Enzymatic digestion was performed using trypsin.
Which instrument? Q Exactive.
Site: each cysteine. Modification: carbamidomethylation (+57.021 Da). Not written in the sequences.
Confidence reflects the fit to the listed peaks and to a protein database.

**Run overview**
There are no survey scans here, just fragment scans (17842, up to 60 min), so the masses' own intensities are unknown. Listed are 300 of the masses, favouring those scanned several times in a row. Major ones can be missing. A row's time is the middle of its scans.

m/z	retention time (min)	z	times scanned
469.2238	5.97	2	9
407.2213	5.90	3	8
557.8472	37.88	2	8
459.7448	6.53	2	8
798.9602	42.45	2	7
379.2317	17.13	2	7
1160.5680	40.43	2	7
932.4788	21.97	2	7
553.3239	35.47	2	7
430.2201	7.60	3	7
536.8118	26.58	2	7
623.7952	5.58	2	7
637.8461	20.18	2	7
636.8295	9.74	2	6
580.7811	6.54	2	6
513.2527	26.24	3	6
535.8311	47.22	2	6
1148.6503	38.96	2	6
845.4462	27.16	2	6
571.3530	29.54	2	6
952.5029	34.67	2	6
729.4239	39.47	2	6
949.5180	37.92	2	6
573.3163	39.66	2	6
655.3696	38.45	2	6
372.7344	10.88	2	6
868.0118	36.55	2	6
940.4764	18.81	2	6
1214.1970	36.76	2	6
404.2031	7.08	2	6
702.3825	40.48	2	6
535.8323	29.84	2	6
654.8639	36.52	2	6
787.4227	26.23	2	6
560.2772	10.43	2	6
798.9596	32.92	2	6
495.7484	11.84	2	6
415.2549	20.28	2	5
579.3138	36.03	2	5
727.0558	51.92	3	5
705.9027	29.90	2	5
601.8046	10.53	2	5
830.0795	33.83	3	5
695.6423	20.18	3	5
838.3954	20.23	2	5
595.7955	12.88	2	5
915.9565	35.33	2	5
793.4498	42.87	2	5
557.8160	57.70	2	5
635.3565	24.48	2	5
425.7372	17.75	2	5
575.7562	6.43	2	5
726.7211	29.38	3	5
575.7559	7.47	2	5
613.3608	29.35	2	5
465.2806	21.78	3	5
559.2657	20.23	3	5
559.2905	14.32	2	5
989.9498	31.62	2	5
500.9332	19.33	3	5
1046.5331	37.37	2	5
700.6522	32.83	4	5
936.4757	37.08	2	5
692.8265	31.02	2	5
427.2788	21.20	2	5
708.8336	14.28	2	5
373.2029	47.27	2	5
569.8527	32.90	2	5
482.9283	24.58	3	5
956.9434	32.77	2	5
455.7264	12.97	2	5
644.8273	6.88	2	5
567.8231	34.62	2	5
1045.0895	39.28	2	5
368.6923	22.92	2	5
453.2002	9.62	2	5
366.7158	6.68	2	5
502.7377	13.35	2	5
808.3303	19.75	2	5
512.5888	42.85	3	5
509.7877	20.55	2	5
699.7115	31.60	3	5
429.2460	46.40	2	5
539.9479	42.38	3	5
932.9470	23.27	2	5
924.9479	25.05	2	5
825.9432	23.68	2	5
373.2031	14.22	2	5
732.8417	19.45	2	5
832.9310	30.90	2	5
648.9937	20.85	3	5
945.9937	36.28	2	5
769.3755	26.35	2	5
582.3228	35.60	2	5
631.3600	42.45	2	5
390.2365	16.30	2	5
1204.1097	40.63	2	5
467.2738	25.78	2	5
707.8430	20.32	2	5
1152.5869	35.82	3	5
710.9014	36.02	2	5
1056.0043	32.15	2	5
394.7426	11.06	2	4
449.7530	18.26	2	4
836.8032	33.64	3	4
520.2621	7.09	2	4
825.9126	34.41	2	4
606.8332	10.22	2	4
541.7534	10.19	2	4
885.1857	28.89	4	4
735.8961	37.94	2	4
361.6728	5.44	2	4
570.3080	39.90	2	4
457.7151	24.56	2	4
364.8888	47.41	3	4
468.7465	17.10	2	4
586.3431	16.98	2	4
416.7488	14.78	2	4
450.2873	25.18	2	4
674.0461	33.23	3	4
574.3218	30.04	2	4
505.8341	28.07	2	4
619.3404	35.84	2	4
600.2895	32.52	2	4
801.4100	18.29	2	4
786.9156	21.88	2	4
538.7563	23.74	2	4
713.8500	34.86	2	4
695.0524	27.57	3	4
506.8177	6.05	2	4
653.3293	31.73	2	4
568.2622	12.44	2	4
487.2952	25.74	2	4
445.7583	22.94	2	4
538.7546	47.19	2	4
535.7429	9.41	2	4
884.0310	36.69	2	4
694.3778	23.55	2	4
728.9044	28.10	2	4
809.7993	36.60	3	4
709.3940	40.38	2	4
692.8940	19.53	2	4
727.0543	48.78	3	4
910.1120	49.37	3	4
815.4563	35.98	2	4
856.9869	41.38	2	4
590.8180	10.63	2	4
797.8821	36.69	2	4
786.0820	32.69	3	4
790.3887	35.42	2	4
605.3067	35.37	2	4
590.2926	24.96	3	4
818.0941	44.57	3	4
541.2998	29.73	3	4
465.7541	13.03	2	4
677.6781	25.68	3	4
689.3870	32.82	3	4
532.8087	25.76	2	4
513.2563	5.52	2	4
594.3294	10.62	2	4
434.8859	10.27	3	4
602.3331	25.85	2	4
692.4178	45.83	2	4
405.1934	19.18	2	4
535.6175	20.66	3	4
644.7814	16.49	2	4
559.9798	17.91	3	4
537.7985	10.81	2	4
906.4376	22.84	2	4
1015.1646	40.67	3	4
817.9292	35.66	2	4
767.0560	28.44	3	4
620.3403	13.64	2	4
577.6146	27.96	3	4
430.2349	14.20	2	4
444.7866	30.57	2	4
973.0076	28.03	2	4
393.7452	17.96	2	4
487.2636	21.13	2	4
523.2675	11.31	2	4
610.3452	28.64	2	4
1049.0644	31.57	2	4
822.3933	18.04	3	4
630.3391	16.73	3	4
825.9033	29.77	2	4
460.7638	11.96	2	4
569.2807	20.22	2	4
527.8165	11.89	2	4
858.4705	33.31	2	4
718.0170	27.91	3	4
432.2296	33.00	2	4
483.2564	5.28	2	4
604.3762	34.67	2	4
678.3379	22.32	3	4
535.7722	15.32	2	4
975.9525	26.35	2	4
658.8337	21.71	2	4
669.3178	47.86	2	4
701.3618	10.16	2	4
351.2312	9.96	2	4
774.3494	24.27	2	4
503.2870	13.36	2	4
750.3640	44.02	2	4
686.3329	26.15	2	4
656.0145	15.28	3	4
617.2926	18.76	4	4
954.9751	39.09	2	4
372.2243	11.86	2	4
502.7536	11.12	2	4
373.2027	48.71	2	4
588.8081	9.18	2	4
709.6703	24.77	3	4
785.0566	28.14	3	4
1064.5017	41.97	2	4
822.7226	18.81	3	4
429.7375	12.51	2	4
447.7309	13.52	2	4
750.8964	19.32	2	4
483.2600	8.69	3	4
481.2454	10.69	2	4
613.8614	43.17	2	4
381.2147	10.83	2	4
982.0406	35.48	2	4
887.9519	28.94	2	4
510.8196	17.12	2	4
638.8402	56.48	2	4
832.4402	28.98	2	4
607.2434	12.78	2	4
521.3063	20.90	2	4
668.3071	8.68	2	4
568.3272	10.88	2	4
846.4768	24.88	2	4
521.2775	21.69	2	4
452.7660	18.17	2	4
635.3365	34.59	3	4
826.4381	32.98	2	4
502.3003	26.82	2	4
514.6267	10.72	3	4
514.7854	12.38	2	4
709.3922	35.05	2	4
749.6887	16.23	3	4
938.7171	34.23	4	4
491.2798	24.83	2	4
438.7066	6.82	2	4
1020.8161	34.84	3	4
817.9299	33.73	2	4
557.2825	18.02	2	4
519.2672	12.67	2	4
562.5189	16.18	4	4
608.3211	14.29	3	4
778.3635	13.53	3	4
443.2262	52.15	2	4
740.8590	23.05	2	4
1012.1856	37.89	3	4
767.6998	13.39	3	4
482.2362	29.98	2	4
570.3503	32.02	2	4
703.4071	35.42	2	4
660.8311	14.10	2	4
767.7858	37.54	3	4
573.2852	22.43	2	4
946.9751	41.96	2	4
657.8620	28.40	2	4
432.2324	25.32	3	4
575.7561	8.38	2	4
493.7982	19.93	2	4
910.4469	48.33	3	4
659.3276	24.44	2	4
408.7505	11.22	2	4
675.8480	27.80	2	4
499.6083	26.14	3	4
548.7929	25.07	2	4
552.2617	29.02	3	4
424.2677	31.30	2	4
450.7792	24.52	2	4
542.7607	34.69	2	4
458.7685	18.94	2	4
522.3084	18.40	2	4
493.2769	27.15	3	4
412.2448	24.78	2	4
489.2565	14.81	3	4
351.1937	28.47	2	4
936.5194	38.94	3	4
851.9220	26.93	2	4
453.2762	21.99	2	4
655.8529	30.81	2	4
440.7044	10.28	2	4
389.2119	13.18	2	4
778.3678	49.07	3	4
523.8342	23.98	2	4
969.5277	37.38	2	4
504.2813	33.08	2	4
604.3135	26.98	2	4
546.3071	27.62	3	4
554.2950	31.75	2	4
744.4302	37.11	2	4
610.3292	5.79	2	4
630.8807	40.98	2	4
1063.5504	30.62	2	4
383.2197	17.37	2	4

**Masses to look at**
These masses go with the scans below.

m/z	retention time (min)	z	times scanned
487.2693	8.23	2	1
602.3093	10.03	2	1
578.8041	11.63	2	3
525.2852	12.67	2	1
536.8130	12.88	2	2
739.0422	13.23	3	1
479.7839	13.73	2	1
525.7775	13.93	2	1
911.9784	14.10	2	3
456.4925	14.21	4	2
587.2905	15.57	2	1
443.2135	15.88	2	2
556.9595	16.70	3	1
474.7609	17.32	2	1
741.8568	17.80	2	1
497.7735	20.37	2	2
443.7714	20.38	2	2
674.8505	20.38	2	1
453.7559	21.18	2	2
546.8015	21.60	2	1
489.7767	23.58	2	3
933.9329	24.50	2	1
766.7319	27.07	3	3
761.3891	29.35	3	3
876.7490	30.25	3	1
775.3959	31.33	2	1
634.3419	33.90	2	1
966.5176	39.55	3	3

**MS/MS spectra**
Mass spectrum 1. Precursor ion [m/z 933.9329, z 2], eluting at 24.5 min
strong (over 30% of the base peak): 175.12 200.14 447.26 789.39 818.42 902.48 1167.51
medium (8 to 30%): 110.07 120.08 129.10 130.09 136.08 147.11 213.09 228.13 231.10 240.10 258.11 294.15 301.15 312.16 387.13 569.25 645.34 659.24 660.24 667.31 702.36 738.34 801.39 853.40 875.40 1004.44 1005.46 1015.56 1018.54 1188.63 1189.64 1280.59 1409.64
Top candidate: ETVQELYEHAAEYER
ID confidence: secure
Fragment assignments: 175.12 (y1), 1167.51 (y9), 875.40 (y7), 1004.44 (y8), 1280.59 (y10), 213.09 (b2-H2O), 110.07 (immonium H), 738.34 (y6), 136.08 (immonium Y), 1409.64 (y11), 312.16 (b3-H2O), 667.31 (y5), 231.10 (b2)

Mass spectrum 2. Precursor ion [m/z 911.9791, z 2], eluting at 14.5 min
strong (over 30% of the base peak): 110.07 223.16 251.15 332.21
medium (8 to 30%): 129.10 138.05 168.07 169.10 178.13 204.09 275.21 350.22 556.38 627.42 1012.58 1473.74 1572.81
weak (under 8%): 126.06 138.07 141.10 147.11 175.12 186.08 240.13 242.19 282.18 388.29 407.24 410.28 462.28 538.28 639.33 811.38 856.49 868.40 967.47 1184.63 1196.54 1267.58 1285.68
Top candidate: HIVGMTGDGVNDAPALKK
ID confidence: secure
Fragment assignments: 223.16 (a2), 251.15 (b2), 110.07 (immonium H), 332.21 (b3-H2O), 129.10 (y1-H2O), 556.38 (y5), 627.42 (y6), 1572.81 (y16), 350.22 (b3), 1473.74 (y15), 1012.58 (y10), 275.21 (y2), 169.10 (int AP), 538.28 (b5), 1267.58 (b13), 1285.68 (y13), 282.18 (int PAL), 1184.63 (y12), 242.19 (int LK), 410.28 (int PALK), 1196.54 (b12), 811.38 (b8), 147.11 (y1), 407.24 (b4), 856.49 (y8), 967.47 (b10), 388.29 (y3), 639.33 (b6), 141.10 (int AP-CO), 868.40 (b9), 240.13 (int APA)

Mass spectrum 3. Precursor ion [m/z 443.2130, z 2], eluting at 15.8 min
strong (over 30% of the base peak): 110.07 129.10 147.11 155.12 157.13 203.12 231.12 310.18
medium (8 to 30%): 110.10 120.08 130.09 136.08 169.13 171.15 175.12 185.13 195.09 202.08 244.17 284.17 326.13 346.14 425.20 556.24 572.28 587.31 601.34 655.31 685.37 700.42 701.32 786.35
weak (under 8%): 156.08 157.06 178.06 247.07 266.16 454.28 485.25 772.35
Top candidate: VMVMDYK
ID confidence: secure
Fragment assignments: 203.12 (a2), 310.18 (y2), 147.11 (y1), 129.10 (y1-H2O), 231.12 (b2), 136.08 (immonium Y), 655.31 (y5), 346.14 (int VMD), 130.09 (y1-NH3), 425.20 (y3), 556.24 (y4), 786.35 (y6)

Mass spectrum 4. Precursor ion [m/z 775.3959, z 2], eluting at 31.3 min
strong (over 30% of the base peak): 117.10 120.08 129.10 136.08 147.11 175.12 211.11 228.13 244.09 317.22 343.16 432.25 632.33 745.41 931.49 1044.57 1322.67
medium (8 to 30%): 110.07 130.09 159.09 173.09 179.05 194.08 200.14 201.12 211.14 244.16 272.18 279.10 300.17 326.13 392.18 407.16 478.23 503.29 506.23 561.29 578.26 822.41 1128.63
Top candidate: VQDYIWIAEDGLK
ID confidence: secure
Fragment assignments: 228.13 (b2), 931.49 (y8), 343.16 (b3), 129.10 (y1-H2O), 632.33 (y6), 244.09 (int QD), 745.41 (y7), 317.22 (y3), 147.11 (y1), 136.08 (immonium Y), 211.11 (b2-NH3), 1322.67 (y11), 1044.57 (y9), 432.25 (y4), 392.18 (int DYI), 130.09 (y1-NH3), 159.09 (immonium W), 407.16 (int QDY), 561.29 (y5), 200.14 (a2), 478.23 (a4), 300.17 (int IW), 272.18 (int IW-CO), 279.10 (int DY), 506.23 (b4), 326.13 (b3-NH3), 578.26 (int DYIW)

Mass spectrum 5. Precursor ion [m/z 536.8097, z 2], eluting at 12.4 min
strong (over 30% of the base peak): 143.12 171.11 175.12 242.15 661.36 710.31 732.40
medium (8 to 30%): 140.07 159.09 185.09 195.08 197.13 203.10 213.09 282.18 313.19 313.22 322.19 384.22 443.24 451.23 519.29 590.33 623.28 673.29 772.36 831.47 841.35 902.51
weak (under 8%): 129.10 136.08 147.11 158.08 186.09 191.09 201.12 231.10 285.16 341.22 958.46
Top candidate: VAAVAAASSVAR
ID confidence: secure
Fragment assignments: 242.15 (b3), 171.11 (b2), 732.40 (y8), 143.12 (a2), 661.36 (y7), 175.12 (y1), 590.33 (y6), 313.19 (int AAVA), 831.47 (y9), 902.51 (y10), 519.29 (y5), 313.22 (a4), 341.22 (b4)
Likely interfering peptide: ETMSGDEFR [z=2] - 231.10 (b2), 322.19 (y2), 451.23 (y3), 623.28 (y5), 710.31 (y6), 841.35 (y7)

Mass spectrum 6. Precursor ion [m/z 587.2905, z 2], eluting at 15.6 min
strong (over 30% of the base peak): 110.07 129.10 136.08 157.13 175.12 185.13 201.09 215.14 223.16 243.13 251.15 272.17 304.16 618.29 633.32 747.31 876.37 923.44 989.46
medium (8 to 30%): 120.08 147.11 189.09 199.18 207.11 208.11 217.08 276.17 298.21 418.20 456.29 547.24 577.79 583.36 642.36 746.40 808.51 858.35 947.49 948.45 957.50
Top candidate: ALLEEAENER
ID confidence: secure
Fragment assignments: 157.13 (a2), 175.12 (y1), 185.13 (b2), 876.37 (y7), 989.46 (y8), 618.29 (y5), 215.14 (int LE-CO), 201.09 (int EA), 243.13 (int LE), 304.16 (y2), 418.20 (y3), 298.21 (b3)

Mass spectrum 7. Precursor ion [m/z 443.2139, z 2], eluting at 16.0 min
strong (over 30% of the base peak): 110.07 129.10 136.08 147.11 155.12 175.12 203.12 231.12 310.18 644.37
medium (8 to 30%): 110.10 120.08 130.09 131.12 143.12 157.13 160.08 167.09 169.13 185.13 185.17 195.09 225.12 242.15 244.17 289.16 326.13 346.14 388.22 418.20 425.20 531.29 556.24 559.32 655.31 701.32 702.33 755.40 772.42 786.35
Same precursor as scan 3 and at about the same time. Shared peaks include that scan's b2, y1, y2, y3, y4, y5 and y6.
Top candidate: VMVMDYK
ID confidence: secure
Fragment assignments: 203.12 (a2), 310.18 (y2), 129.10 (y1-H2O), 147.11 (y1), 136.08 (immonium Y), 231.12 (b2), 655.31 (y5), 346.14 (int VMD), 130.09 (y1-NH3), 425.20 (y3), 556.24 (y4), 786.35 (y6)

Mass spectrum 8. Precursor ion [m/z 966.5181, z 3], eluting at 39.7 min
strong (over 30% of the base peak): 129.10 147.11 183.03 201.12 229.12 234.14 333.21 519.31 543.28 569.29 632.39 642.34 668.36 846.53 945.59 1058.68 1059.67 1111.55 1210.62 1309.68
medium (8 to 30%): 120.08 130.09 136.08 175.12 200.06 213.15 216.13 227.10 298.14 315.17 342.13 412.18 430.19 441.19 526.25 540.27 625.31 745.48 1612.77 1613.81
Top candidate: DLSNLVKPEDIITTEHM(ox)VTLLSVVSK
ID confidence: probable
Fragment assignments: 234.14 (y2), 945.59 (y9), 543.28 (b5), 846.53 (y8), 129.10 (y1-H2O), 201.12 (a2), 632.39 (y6), 519.31 (y5), 333.21 (y3), 642.34 (b6), 147.11 (y1), 229.12 (b2), 1111.55 (b10), 745.48 (y7), 625.31 (b6-NH3), 216.13 (y2-H2O), 130.09 (y1-NH3), 412.18 (b4-H2O), 430.19 (b4), 342.13 (int PED), 315.17 (int LSN), 227.10 (int PE), 526.25 (b5-NH3), 298.14 (b3-H2O)

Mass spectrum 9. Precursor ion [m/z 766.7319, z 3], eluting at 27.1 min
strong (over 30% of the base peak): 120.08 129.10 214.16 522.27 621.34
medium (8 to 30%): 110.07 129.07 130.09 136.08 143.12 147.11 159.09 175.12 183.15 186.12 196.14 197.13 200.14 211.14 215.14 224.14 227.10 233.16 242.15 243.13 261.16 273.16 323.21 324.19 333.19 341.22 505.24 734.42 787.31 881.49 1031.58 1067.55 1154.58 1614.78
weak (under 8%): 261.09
Top candidate: none found

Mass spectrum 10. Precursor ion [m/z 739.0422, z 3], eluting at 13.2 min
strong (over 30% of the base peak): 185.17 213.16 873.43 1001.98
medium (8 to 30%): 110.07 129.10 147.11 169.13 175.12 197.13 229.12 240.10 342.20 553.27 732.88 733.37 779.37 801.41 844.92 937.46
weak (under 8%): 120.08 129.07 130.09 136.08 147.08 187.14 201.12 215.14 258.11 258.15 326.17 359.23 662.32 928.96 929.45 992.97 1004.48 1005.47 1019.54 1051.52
Top candidate: IVEQGSHSELISRPEGAYSR
ID confidence: secure
Fragment assignments: 185.17 (a2), 213.16 (b2), 873.43 (y16(2+)), 1001.98 (y18(2+)), 175.12 (y1), 733.37 (precursor-NH3(3+)), 779.37 (y7), 937.46 (y17(2+)), 732.88 (y13(2+)), 801.41 (y14(2+)), 240.10 (int EQ-H2O), 229.12 (int VE), 553.27 (y5), 342.20 (b3), 110.07 (immonium H), 844.92 (y15(2+)), 201.12 (int IS), 992.97 (y18-H2O(2+)), 1005.47 (y9-NH3), 129.07 (int GA), 258.11 (int EQ), 136.08 (immonium Y), 1051.52 (y19(2+)), 1004.48 (y9-H2O)

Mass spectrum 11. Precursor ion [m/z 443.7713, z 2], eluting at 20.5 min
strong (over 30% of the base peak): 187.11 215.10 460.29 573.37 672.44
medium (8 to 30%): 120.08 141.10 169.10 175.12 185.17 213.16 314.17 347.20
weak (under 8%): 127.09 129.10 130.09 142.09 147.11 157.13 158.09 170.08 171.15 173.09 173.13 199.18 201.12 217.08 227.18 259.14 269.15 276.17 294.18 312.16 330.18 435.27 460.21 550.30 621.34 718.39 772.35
Top candidate: DVVLALTR
ID confidence: probable
Lower-ranked matches: DVVLLATR (outside chance)
Two adjacent residues could be the other way round.
Fragment assignments for the leading candidate: 187.11 (a2), 215.10 (b2), 573.37 (y5), 460.29 (y4), 672.44 (y6), 175.12 (y1), 185.17 (int VL-CO), 314.17 (b3), 213.16 (int VL), 259.14 (y2-NH3), 158.09 (y1-NH3), 276.17 (y2)

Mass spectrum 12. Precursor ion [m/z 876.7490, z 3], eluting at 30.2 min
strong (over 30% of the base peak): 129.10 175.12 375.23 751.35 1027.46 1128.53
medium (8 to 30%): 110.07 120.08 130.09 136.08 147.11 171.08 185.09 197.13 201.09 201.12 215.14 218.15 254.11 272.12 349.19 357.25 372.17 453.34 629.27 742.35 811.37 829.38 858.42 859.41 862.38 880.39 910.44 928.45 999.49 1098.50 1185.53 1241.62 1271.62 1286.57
Top candidate: AYHEQLSVAEITTSAFEPSSMMAK
ID confidence: secure
Fragment assignments: 751.35 (y7), 1128.53 (b10), 1027.46 (y9), 129.10 (y1-H2O), 999.49 (b9), 910.44 (b8-H2O), 120.08 (immonium F), 880.39 (y8), 201.09 (int AE), 742.35 (b6), 928.45 (b8), 1185.53 (y11), 1098.50 (y10), 215.14 (int IT), 147.11 (y1), 185.09 (int PS), 136.08 (immonium Y), 829.38 (b7), 349.19 (y3), 110.07 (immonium H), 629.27 (b5), 218.15 (y2), 272.12 (int PSS), 254.11 (int PSS-H2O), 130.09 (y1-NH3), 1241.62 (b11), 811.37 (b7-H2O), 197.13 (int IT-H2O), 1286.57 (y12), 372.17 (b3), 862.38 (y8-H2O), 201.12 (y2-NH3)

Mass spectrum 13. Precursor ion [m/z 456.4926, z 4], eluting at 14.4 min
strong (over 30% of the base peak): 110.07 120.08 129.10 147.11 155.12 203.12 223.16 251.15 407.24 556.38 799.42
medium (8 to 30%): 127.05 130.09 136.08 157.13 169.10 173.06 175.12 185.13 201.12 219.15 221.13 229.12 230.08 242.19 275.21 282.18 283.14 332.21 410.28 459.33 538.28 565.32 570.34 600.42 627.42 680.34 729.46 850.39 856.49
The same neutral mass as scan 2, at another charge and at about the same time. The peaks in common include scan 2's b2, b4, b5, y1, y2, y5, y6 and y8.
Top candidate: HIVGMTGDGVNDAPALKK
ID confidence: secure
Fragment assignments: 129.10 (y1-H2O), 223.16 (a2), 110.07 (immonium H), 407.24 (b4), 556.38 (y5), 251.15 (b2), 147.11 (y1), 538.28 (b5), 230.08 (int GDG), 130.09 (y1-NH3), 275.21 (y2), 856.49 (y8), 282.18 (int PAL), 627.42 (y6), 850.39 (b9-H2O), 410.28 (int PALK), 332.21 (b3-H2O), 459.33 (y4)

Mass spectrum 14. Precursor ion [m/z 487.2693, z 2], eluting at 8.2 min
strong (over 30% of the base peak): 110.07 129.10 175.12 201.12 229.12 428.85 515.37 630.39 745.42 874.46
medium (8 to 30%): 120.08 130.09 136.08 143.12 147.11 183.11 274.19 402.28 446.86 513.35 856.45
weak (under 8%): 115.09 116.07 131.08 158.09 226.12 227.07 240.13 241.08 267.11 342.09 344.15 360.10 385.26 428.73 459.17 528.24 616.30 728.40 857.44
Top candidate: VEDDLKVR
ID confidence: secure
Fragment assignments: 201.12 (a2), 745.42 (y6), 874.46 (y7), 175.12 (y1), 515.37 (y4), 229.12 (b2), 630.39 (y5), 402.28 (y3), 274.19 (y2), 856.45 (y7-H2O), 344.15 (b3), 360.10 (int EDD), 385.26 (y3-NH3), 857.44 (y7-NH3), 158.09 (y1-NH3), 428.73 (y7-H2O(2+)), 459.17 (b4), 342.09 (int EDD-H2O)

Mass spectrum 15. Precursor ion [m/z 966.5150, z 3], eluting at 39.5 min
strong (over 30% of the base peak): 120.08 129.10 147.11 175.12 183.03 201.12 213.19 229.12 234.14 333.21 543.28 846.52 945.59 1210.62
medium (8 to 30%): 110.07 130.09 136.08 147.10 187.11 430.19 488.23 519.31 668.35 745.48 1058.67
Same precursor as scan 8 and at about the same time. The peaks in common include that scan's b5, y1, y2, y3, y5, y7, y8 and y9.
Top candidate: DLSNLVKPEDIITTEHM(ox)VTLLSVVSK
ID confidence: favoured
Lower-ranked matches: DLSNLVKP(ox)EDIITTEHMVTLLSVVSK (outside chance)
Too few site-determining ions to place the modification firmly.
Fragment assignments for the leading candidate: 945.59 (y9), 846.52 (y8), 543.28 (b5), 129.10 (y1-H2O), 234.14 (y2), 201.12 (a2), 333.21 (y3), 229.12 (b2), 147.11 (y1), 130.09 (y1-NH3), 430.19 (b4), 745.48 (y7), 519.31 (y5), 187.11 (int SV), 110.07 (immonium H)

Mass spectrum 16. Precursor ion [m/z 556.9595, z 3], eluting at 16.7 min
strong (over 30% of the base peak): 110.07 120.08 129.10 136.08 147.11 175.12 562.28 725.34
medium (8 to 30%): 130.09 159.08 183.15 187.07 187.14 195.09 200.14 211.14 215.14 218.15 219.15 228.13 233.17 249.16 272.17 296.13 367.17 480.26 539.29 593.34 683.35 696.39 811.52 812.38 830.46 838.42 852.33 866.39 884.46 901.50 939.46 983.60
Top candidate: TGHALLHTLYGQAMR
ID confidence: secure
Fragment assignments: 110.07 (immonium H), 725.34 (y6), 136.08 (immonium Y), 175.12 (y1), 562.28 (y5), 838.42 (y7), 939.46 (y8), 296.13 (b3), 159.08 (b2), 187.14 (int TL-CO), 215.14 (int TL), 593.34 (b6), 480.26 (b5), 367.17 (b4), 195.09 (int GH)

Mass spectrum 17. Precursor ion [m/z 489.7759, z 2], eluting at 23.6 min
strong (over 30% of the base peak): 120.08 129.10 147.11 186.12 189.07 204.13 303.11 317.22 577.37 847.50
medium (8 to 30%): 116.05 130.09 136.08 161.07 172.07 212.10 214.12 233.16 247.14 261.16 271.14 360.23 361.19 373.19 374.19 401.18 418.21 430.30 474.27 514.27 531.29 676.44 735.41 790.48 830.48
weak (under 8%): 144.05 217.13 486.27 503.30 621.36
Top candidate: MGNVFIIGK
ID confidence: secure
Fragment assignments: 204.13 (y2), 317.22 (y3), 120.08 (immonium F), 303.11 (b3), 129.10 (y1-H2O), 189.07 (b2), 147.11 (y1), 186.12 (y2-H2O), 577.37 (y5), 847.50 (y8), 130.09 (y1-NH3), 271.14 (int GNV), 430.30 (y4), 361.19 (int NVF), 261.16 (int FI), 418.21 (int GNVF), 161.07 (a2), 172.07 (int GN), 676.44 (y6), 233.16 (int FI-CO), 214.12 (int NV), 247.14 (int VF), 790.48 (y7), 360.23 (int VFI), 474.27 (int NVFI), 830.48 (y8-NH3)

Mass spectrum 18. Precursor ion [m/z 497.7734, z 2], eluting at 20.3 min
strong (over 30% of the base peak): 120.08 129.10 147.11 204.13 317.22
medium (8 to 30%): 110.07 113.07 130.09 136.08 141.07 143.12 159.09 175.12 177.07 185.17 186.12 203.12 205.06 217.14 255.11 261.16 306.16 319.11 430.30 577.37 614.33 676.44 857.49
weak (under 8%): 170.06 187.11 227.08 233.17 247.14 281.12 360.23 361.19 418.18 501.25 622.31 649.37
Compared with scan 17, this peptide measures about 16.00 Da heavier. The peaks in common include that scan's y1, y2, y3, y4, y5 and y6. Shifted by that mass: that scan's b2 to 205.06, b3 to 319.11.
Top candidate: M(ox)GNVFIIGK
ID confidence: secure
Fragment assignments: 204.13 (y2), 317.22 (y3), 129.10 (y1-H2O), 120.08 (immonium F), 147.11 (y1), 205.06 (b2), 186.12 (y2-H2O), 130.09 (y1-NH3), 577.37 (y5), 430.30 (y4), 319.11 (b3), 614.33 (b6-CH4SO), 177.07 (a2), 261.16 (int FI), 676.44 (y6), 255.11 (b3-CH4SO), 141.07 (b2-CH4SO), 187.11 (y2-NH3), 233.17 (int FI-CO), 361.19 (int NVF), 360.23 (int VFI), 247.14 (int VF), 501.25 (b5-CH4SO), 418.18 (b4)

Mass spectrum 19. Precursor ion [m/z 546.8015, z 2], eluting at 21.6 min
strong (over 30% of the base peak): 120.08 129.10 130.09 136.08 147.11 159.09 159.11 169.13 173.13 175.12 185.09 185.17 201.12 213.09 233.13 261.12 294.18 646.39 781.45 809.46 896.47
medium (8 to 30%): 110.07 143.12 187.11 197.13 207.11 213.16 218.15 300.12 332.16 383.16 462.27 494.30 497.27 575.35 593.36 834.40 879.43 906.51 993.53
Top candidate: VPDSTVSIFK
ID confidence: secure
Fragment assignments: 120.08 (immonium F), 129.10 (y1-H2O), 896.47 (y8), 147.11 (y1), 294.18 (y2), 781.45 (y7), 169.13 (a2), 130.09 (y1-NH3), 494.30 (y4), 197.13 (b2), 993.53 (y9), 575.35 (y5-H2O), 300.12 (int PDS), 593.36 (y5)

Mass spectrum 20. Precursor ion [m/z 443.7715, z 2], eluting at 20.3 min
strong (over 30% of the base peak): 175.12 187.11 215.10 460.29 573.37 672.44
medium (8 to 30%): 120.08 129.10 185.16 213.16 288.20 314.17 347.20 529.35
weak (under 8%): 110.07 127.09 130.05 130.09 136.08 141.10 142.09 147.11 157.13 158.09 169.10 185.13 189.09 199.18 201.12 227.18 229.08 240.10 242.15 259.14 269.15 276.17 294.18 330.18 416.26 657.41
The same precursor as scan 11 and at about the same time. Shared peaks include that scan's b2, b3, y1, y2, y4, y5 and y6.
Top candidate: DVVLALTR
ID confidence: probable
Lower-ranked matches: DVVLLATR (outside chance)
Two adjacent residues could be the other way round.
Fragment assignments for the leading candidate: 187.11 (a2), 215.10 (b2), 573.37 (y5), 460.29 (y4), 672.44 (y6), 175.12 (y1), 185.16 (int VL-CO), 314.17 (b3), 213.16 (int VL), 259.14 (y2-NH3), 158.09 (y1-NH3), 157.13 (int LA-CO), 276.17 (y2), 185.13 (int LA)

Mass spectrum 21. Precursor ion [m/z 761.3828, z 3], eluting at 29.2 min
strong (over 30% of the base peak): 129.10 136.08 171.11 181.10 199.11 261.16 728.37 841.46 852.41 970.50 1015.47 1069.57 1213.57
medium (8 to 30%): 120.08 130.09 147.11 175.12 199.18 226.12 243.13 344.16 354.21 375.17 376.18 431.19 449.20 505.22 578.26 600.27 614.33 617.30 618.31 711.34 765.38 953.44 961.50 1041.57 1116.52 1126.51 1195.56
Top candidate: KGPAPYNLEVPTYSFLEDNK
ID confidence: secure
Fragment assignments: 970.50 (b9), 1213.57 (y10), 1069.57 (b10), 728.37 (b7), 129.10 (y1-H2O), 261.16 (y2), 199.11 (int PT), 171.11 (int PT-CO), 841.46 (b8), 136.08 (immonium Y), 852.41 (y7), 1015.47 (y8), 181.10 (int PT-H2O), 376.18 (y3), 618.31 (y5), 505.22 (y4), 354.21 (b4), 120.08 (immonium F), 375.17 (int PYN), 765.38 (y6), 1116.52 (y9), 147.11 (y1), 243.13 (int LE), 1041.57 (a10), 226.12 (int GPA), 614.33 (b6), 130.09 (y1-NH3), 711.34 (b7-NH3), 1195.56 (y10-H2O)

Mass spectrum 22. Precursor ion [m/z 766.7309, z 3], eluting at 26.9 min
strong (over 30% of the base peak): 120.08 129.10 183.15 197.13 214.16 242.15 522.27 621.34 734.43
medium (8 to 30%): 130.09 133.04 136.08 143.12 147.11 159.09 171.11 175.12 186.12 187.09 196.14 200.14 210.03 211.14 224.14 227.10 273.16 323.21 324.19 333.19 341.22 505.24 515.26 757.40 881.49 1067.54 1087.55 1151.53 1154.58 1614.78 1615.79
Top candidate: not identified

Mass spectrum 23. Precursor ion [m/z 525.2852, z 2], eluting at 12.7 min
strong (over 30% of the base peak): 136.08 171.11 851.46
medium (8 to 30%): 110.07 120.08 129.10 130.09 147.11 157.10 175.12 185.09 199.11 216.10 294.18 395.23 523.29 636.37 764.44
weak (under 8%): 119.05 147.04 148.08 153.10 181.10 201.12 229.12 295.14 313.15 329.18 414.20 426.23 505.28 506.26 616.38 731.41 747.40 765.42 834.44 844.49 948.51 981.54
Top candidate: TPSQIQTFK
ID confidence: secure
Fragment assignments: 171.11 (a2), 851.46 (y7), 129.10 (y1-H2O), 147.11 (y1), 199.11 (b2), 120.08 (immonium F), 636.37 (y5), 130.09 (y1-NH3), 216.10 (int SQ), 395.23 (y3), 294.18 (y2), 523.29 (y4), 764.44 (y6), 157.10 (int PS-CO), 185.09 (int PS), 747.40 (y6-NH3), 313.15 (int PSQ), 506.26 (y4-NH3), 505.28 (y4-H2O), 834.44 (y7-NH3), 295.14 (int PSQ-H2O), 426.23 (y7(2+)), 414.20 (b4), 329.18 (int SQI), 181.10 (b2-H2O)

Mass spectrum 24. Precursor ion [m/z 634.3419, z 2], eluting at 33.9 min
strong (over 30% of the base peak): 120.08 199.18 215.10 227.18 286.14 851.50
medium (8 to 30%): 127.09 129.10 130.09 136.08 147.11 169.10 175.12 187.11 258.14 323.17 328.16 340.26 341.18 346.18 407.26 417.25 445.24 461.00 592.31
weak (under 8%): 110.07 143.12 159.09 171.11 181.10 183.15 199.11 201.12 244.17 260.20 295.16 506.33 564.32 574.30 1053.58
Top candidate: VDAMPTFVFLK
ID confidence: secure
Fragment assignments: 286.14 (b3), 215.10 (b2), 851.50 (y7), 120.08 (immonium F), 129.10 (y1-H2O), 147.11 (y1), 407.26 (y3), 187.11 (a2), 346.18 (int PTF), 445.24 (int PTFV), 592.31 (int PTFVF), 328.16 (int PTF-H2O), 130.09 (y1-NH3), 417.25 (y7-H2O(2+)), 258.14 (a3), 199.11 (int PT), 171.11 (int PT-CO), 181.10 (int PT-H2O), 506.33 (y4), 1053.58 (y9), 260.20 (y2)

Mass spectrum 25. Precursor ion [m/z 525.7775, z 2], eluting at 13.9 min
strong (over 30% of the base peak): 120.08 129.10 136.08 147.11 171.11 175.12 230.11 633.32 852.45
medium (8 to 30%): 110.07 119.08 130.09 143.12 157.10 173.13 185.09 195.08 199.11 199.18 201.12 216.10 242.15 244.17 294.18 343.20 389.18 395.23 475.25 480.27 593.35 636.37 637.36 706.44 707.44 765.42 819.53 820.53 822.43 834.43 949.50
Against scan 23, the neutral mass is about 0.98 Da heavier. Recurring here: that scan's b2, y1, y2, y3 and y5. Moved by the same mass: scan 23's y6 to 765.42, y7 to 852.45.
Top candidate: TPSQ(deam)IQTFK
ID confidence: favoured
Lower-ranked matches: TPSQIQ(deam)TFK (outside chance)
Too few site-determining ions to place the modification firmly.
Fragment assignments for the leading candidate: 129.10 (y1-H2O), 852.45 (y7), 120.08 (immonium F), 171.11 (a2), 147.11 (y1), 230.11 (int QT), 130.09 (y1-NH3), 199.11 (b2), 294.18 (y2), 395.23 (y3), 765.42 (y6), 185.09 (int PS), 157.10 (int PS-CO), 475.25 (y8(2+)), 343.20 (int IQT), 636.37 (y5), 949.50 (y8), 834.43 (y7-H2O), 242.15 (int IQ)

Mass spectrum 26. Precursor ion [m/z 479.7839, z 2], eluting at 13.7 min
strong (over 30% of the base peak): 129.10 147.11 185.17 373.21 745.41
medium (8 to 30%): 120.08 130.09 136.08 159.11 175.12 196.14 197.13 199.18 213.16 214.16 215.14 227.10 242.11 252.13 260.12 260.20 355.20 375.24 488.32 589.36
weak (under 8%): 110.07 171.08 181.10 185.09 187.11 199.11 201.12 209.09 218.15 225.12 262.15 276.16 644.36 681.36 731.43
Top candidate: VITSALPEK as its M+1 isotope
ID confidence: secure
Fragment assignments: 185.17 (a2), 373.21 (y3), 129.10 (y1-H2O), 147.11 (y1), 745.41 (y7), 197.13 (int IT-H2O), 213.16 (b2), 130.09 (y1-NH3), 242.11 (int TSA-H2O), 227.10 (int PE), 260.12 (int TSA), 215.14 (int IT), 355.20 (y3-H2O), 644.36 (y6), 209.09 (int PE-H2O), 276.16 (y2), 199.11 (int PE-CO)

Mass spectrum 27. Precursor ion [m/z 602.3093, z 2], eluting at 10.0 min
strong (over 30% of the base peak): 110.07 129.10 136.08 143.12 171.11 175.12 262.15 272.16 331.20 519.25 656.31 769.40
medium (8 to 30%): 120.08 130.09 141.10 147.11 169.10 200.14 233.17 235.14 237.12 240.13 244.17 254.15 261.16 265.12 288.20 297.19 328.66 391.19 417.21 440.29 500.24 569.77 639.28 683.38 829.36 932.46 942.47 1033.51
Top candidate: GLTYLHQESR
ID confidence: secure
Fragment assignments: 656.31 (y5), 143.12 (a2), 769.40 (y6), 136.08 (immonium Y), 262.15 (y2), 171.11 (b2), 175.12 (y1), 519.25 (y4), 110.07 (immonium H), 272.16 (b3), 932.46 (y7), 254.15 (b3-H2O), 237.12 (int TY-CO), 1033.51 (y8), 244.17 (a3), 328.66 (y5(2+)), 417.21 (b4-H2O), 942.47 (b8), 265.12 (int TY), 391.19 (y3), 639.28 (y5-NH3)

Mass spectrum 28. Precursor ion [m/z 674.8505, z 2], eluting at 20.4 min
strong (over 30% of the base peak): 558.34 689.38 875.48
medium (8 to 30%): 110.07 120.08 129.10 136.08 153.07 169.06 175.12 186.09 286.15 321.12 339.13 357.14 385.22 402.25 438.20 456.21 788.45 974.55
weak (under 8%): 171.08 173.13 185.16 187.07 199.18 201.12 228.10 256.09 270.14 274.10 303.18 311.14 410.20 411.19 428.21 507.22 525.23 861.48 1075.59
Top candidate: EGSTVSVMGVVQR
ID confidence: secure
Fragment assignments: 875.48 (y8), 689.38 (y6), 558.34 (y5), 175.12 (y1), 788.45 (y7), 357.14 (b4-H2O), 974.55 (y9), 169.06 (b2-H2O), 402.25 (y3), 385.22 (y3-NH3), 456.21 (b5-H2O), 256.09 (b3-H2O), 173.13 (int TV-CO), 201.12 (int TV), 1075.59 (y10), 303.18 (y2), 187.07 (b2), 274.10 (b3)

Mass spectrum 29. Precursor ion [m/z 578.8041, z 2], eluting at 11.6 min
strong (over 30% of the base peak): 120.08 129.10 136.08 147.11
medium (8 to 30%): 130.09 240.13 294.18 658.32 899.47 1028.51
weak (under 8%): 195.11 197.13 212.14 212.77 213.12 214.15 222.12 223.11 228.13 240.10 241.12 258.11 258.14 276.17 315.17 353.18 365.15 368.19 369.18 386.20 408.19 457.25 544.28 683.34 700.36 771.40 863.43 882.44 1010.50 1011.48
Top candidate: no confident match

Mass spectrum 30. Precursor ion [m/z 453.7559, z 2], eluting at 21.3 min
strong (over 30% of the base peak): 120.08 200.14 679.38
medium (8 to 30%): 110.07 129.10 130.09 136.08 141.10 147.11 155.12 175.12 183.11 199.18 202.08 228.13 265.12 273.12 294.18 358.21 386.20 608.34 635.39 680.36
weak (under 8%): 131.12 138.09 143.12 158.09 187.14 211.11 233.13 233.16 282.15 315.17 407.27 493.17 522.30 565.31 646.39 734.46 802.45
Top candidate: NLASNLFK
ID confidence: secure
Fragment assignments: 200.14 (a2), 120.08 (immonium F), 679.38 (y6), 294.18 (y2), 129.10 (y1-H2O), 147.11 (y1), 273.12 (int ASN), 228.13 (b2), 608.34 (y5), 130.09 (y1-NH3), 386.20 (b4), 358.21 (a4), 202.08 (int SN), 315.17 (int SNL), 211.11 (b2-NH3), 407.27 (y3), 282.15 (b3-NH3)

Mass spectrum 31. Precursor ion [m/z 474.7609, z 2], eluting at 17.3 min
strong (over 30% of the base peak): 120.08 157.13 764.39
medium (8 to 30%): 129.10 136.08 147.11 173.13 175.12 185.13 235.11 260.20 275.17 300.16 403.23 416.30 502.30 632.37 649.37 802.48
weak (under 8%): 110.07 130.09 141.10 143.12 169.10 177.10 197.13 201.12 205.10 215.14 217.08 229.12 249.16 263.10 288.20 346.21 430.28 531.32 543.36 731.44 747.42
Top candidate: AIDFVGAGAK
ID confidence: secure
Fragment assignments: 157.13 (a2), 120.08 (immonium F), 764.39 (y8), 403.23 (y5), 129.10 (y1-H2O), 185.13 (b2), 275.17 (y3), 502.30 (y6), 147.11 (y1), 649.37 (y7), 300.16 (b3), 235.11 (int DF-CO), 201.12 (y2-NH3), 263.10 (int DF), 130.09 (y1-NH3), 346.21 (y4), 229.12 (int ID)

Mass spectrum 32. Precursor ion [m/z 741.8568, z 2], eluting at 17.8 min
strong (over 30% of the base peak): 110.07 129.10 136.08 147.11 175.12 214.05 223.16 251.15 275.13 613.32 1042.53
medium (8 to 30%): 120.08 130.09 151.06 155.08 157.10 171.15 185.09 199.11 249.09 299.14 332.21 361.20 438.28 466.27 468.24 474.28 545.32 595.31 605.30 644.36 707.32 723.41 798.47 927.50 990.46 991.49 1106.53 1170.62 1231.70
Top candidate: TM(ox)KDEGM(ox)IALWR
ID confidence: probable
Fragment assignments: 175.12 (y1), 1042.53 (y9-CH4SO), 249.09 (b2), 185.09 (b2-CH4SO), 1170.62 (y10-CH4SO), 1106.53 (y9), 798.47 (y7-CH4SO), 927.50 (y8-CH4SO), 545.32 (y4), 361.20 (y2), 474.28 (y3)

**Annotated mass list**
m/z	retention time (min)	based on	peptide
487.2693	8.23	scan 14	VEDDLKVR
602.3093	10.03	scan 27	GLTYLHQESR
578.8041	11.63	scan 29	unlabelled
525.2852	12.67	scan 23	TPSQIQTFK
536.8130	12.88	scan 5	VAAVAAASSVAR
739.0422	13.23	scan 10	IVEQGSHSELISRPEGAYSR
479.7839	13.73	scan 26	VITSALPEK as its M+1 isotope
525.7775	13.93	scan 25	TPSQ(deam)IQTFK (site uncertain)
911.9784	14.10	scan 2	HIVGMTGDGVNDAPALKK
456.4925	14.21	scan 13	HIVGMTGDGVNDAPALKK
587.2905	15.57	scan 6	ALLEEAENER
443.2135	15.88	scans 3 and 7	VMVMDYK
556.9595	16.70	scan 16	TGHALLHTLYGQAMR
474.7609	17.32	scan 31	AIDFVGAGAK
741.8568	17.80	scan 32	TM(ox)KDEGM(ox)IALWR
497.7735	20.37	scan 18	M(ox)GNVFIIGK
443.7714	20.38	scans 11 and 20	DVVLALTR
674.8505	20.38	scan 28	EGSTVSVMGVVQR
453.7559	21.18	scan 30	NLASNLFK
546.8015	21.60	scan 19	VPDSTVSIFK
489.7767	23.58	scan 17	MGNVFIIGK
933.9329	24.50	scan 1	ETVQELYEHAAEYER
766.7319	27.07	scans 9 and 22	unlabelled
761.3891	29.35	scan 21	KGPAPYNLEVPTYSFLEDNK
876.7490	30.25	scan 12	AYHEQLSVAEITTSAFEPSSMMAK
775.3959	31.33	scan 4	VQDYIWIAEDGLK
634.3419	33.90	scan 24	VDAMPTFVFLK
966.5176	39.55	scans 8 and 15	DLSNLVKPEDIITTEHM(ox)VTLLSVVSK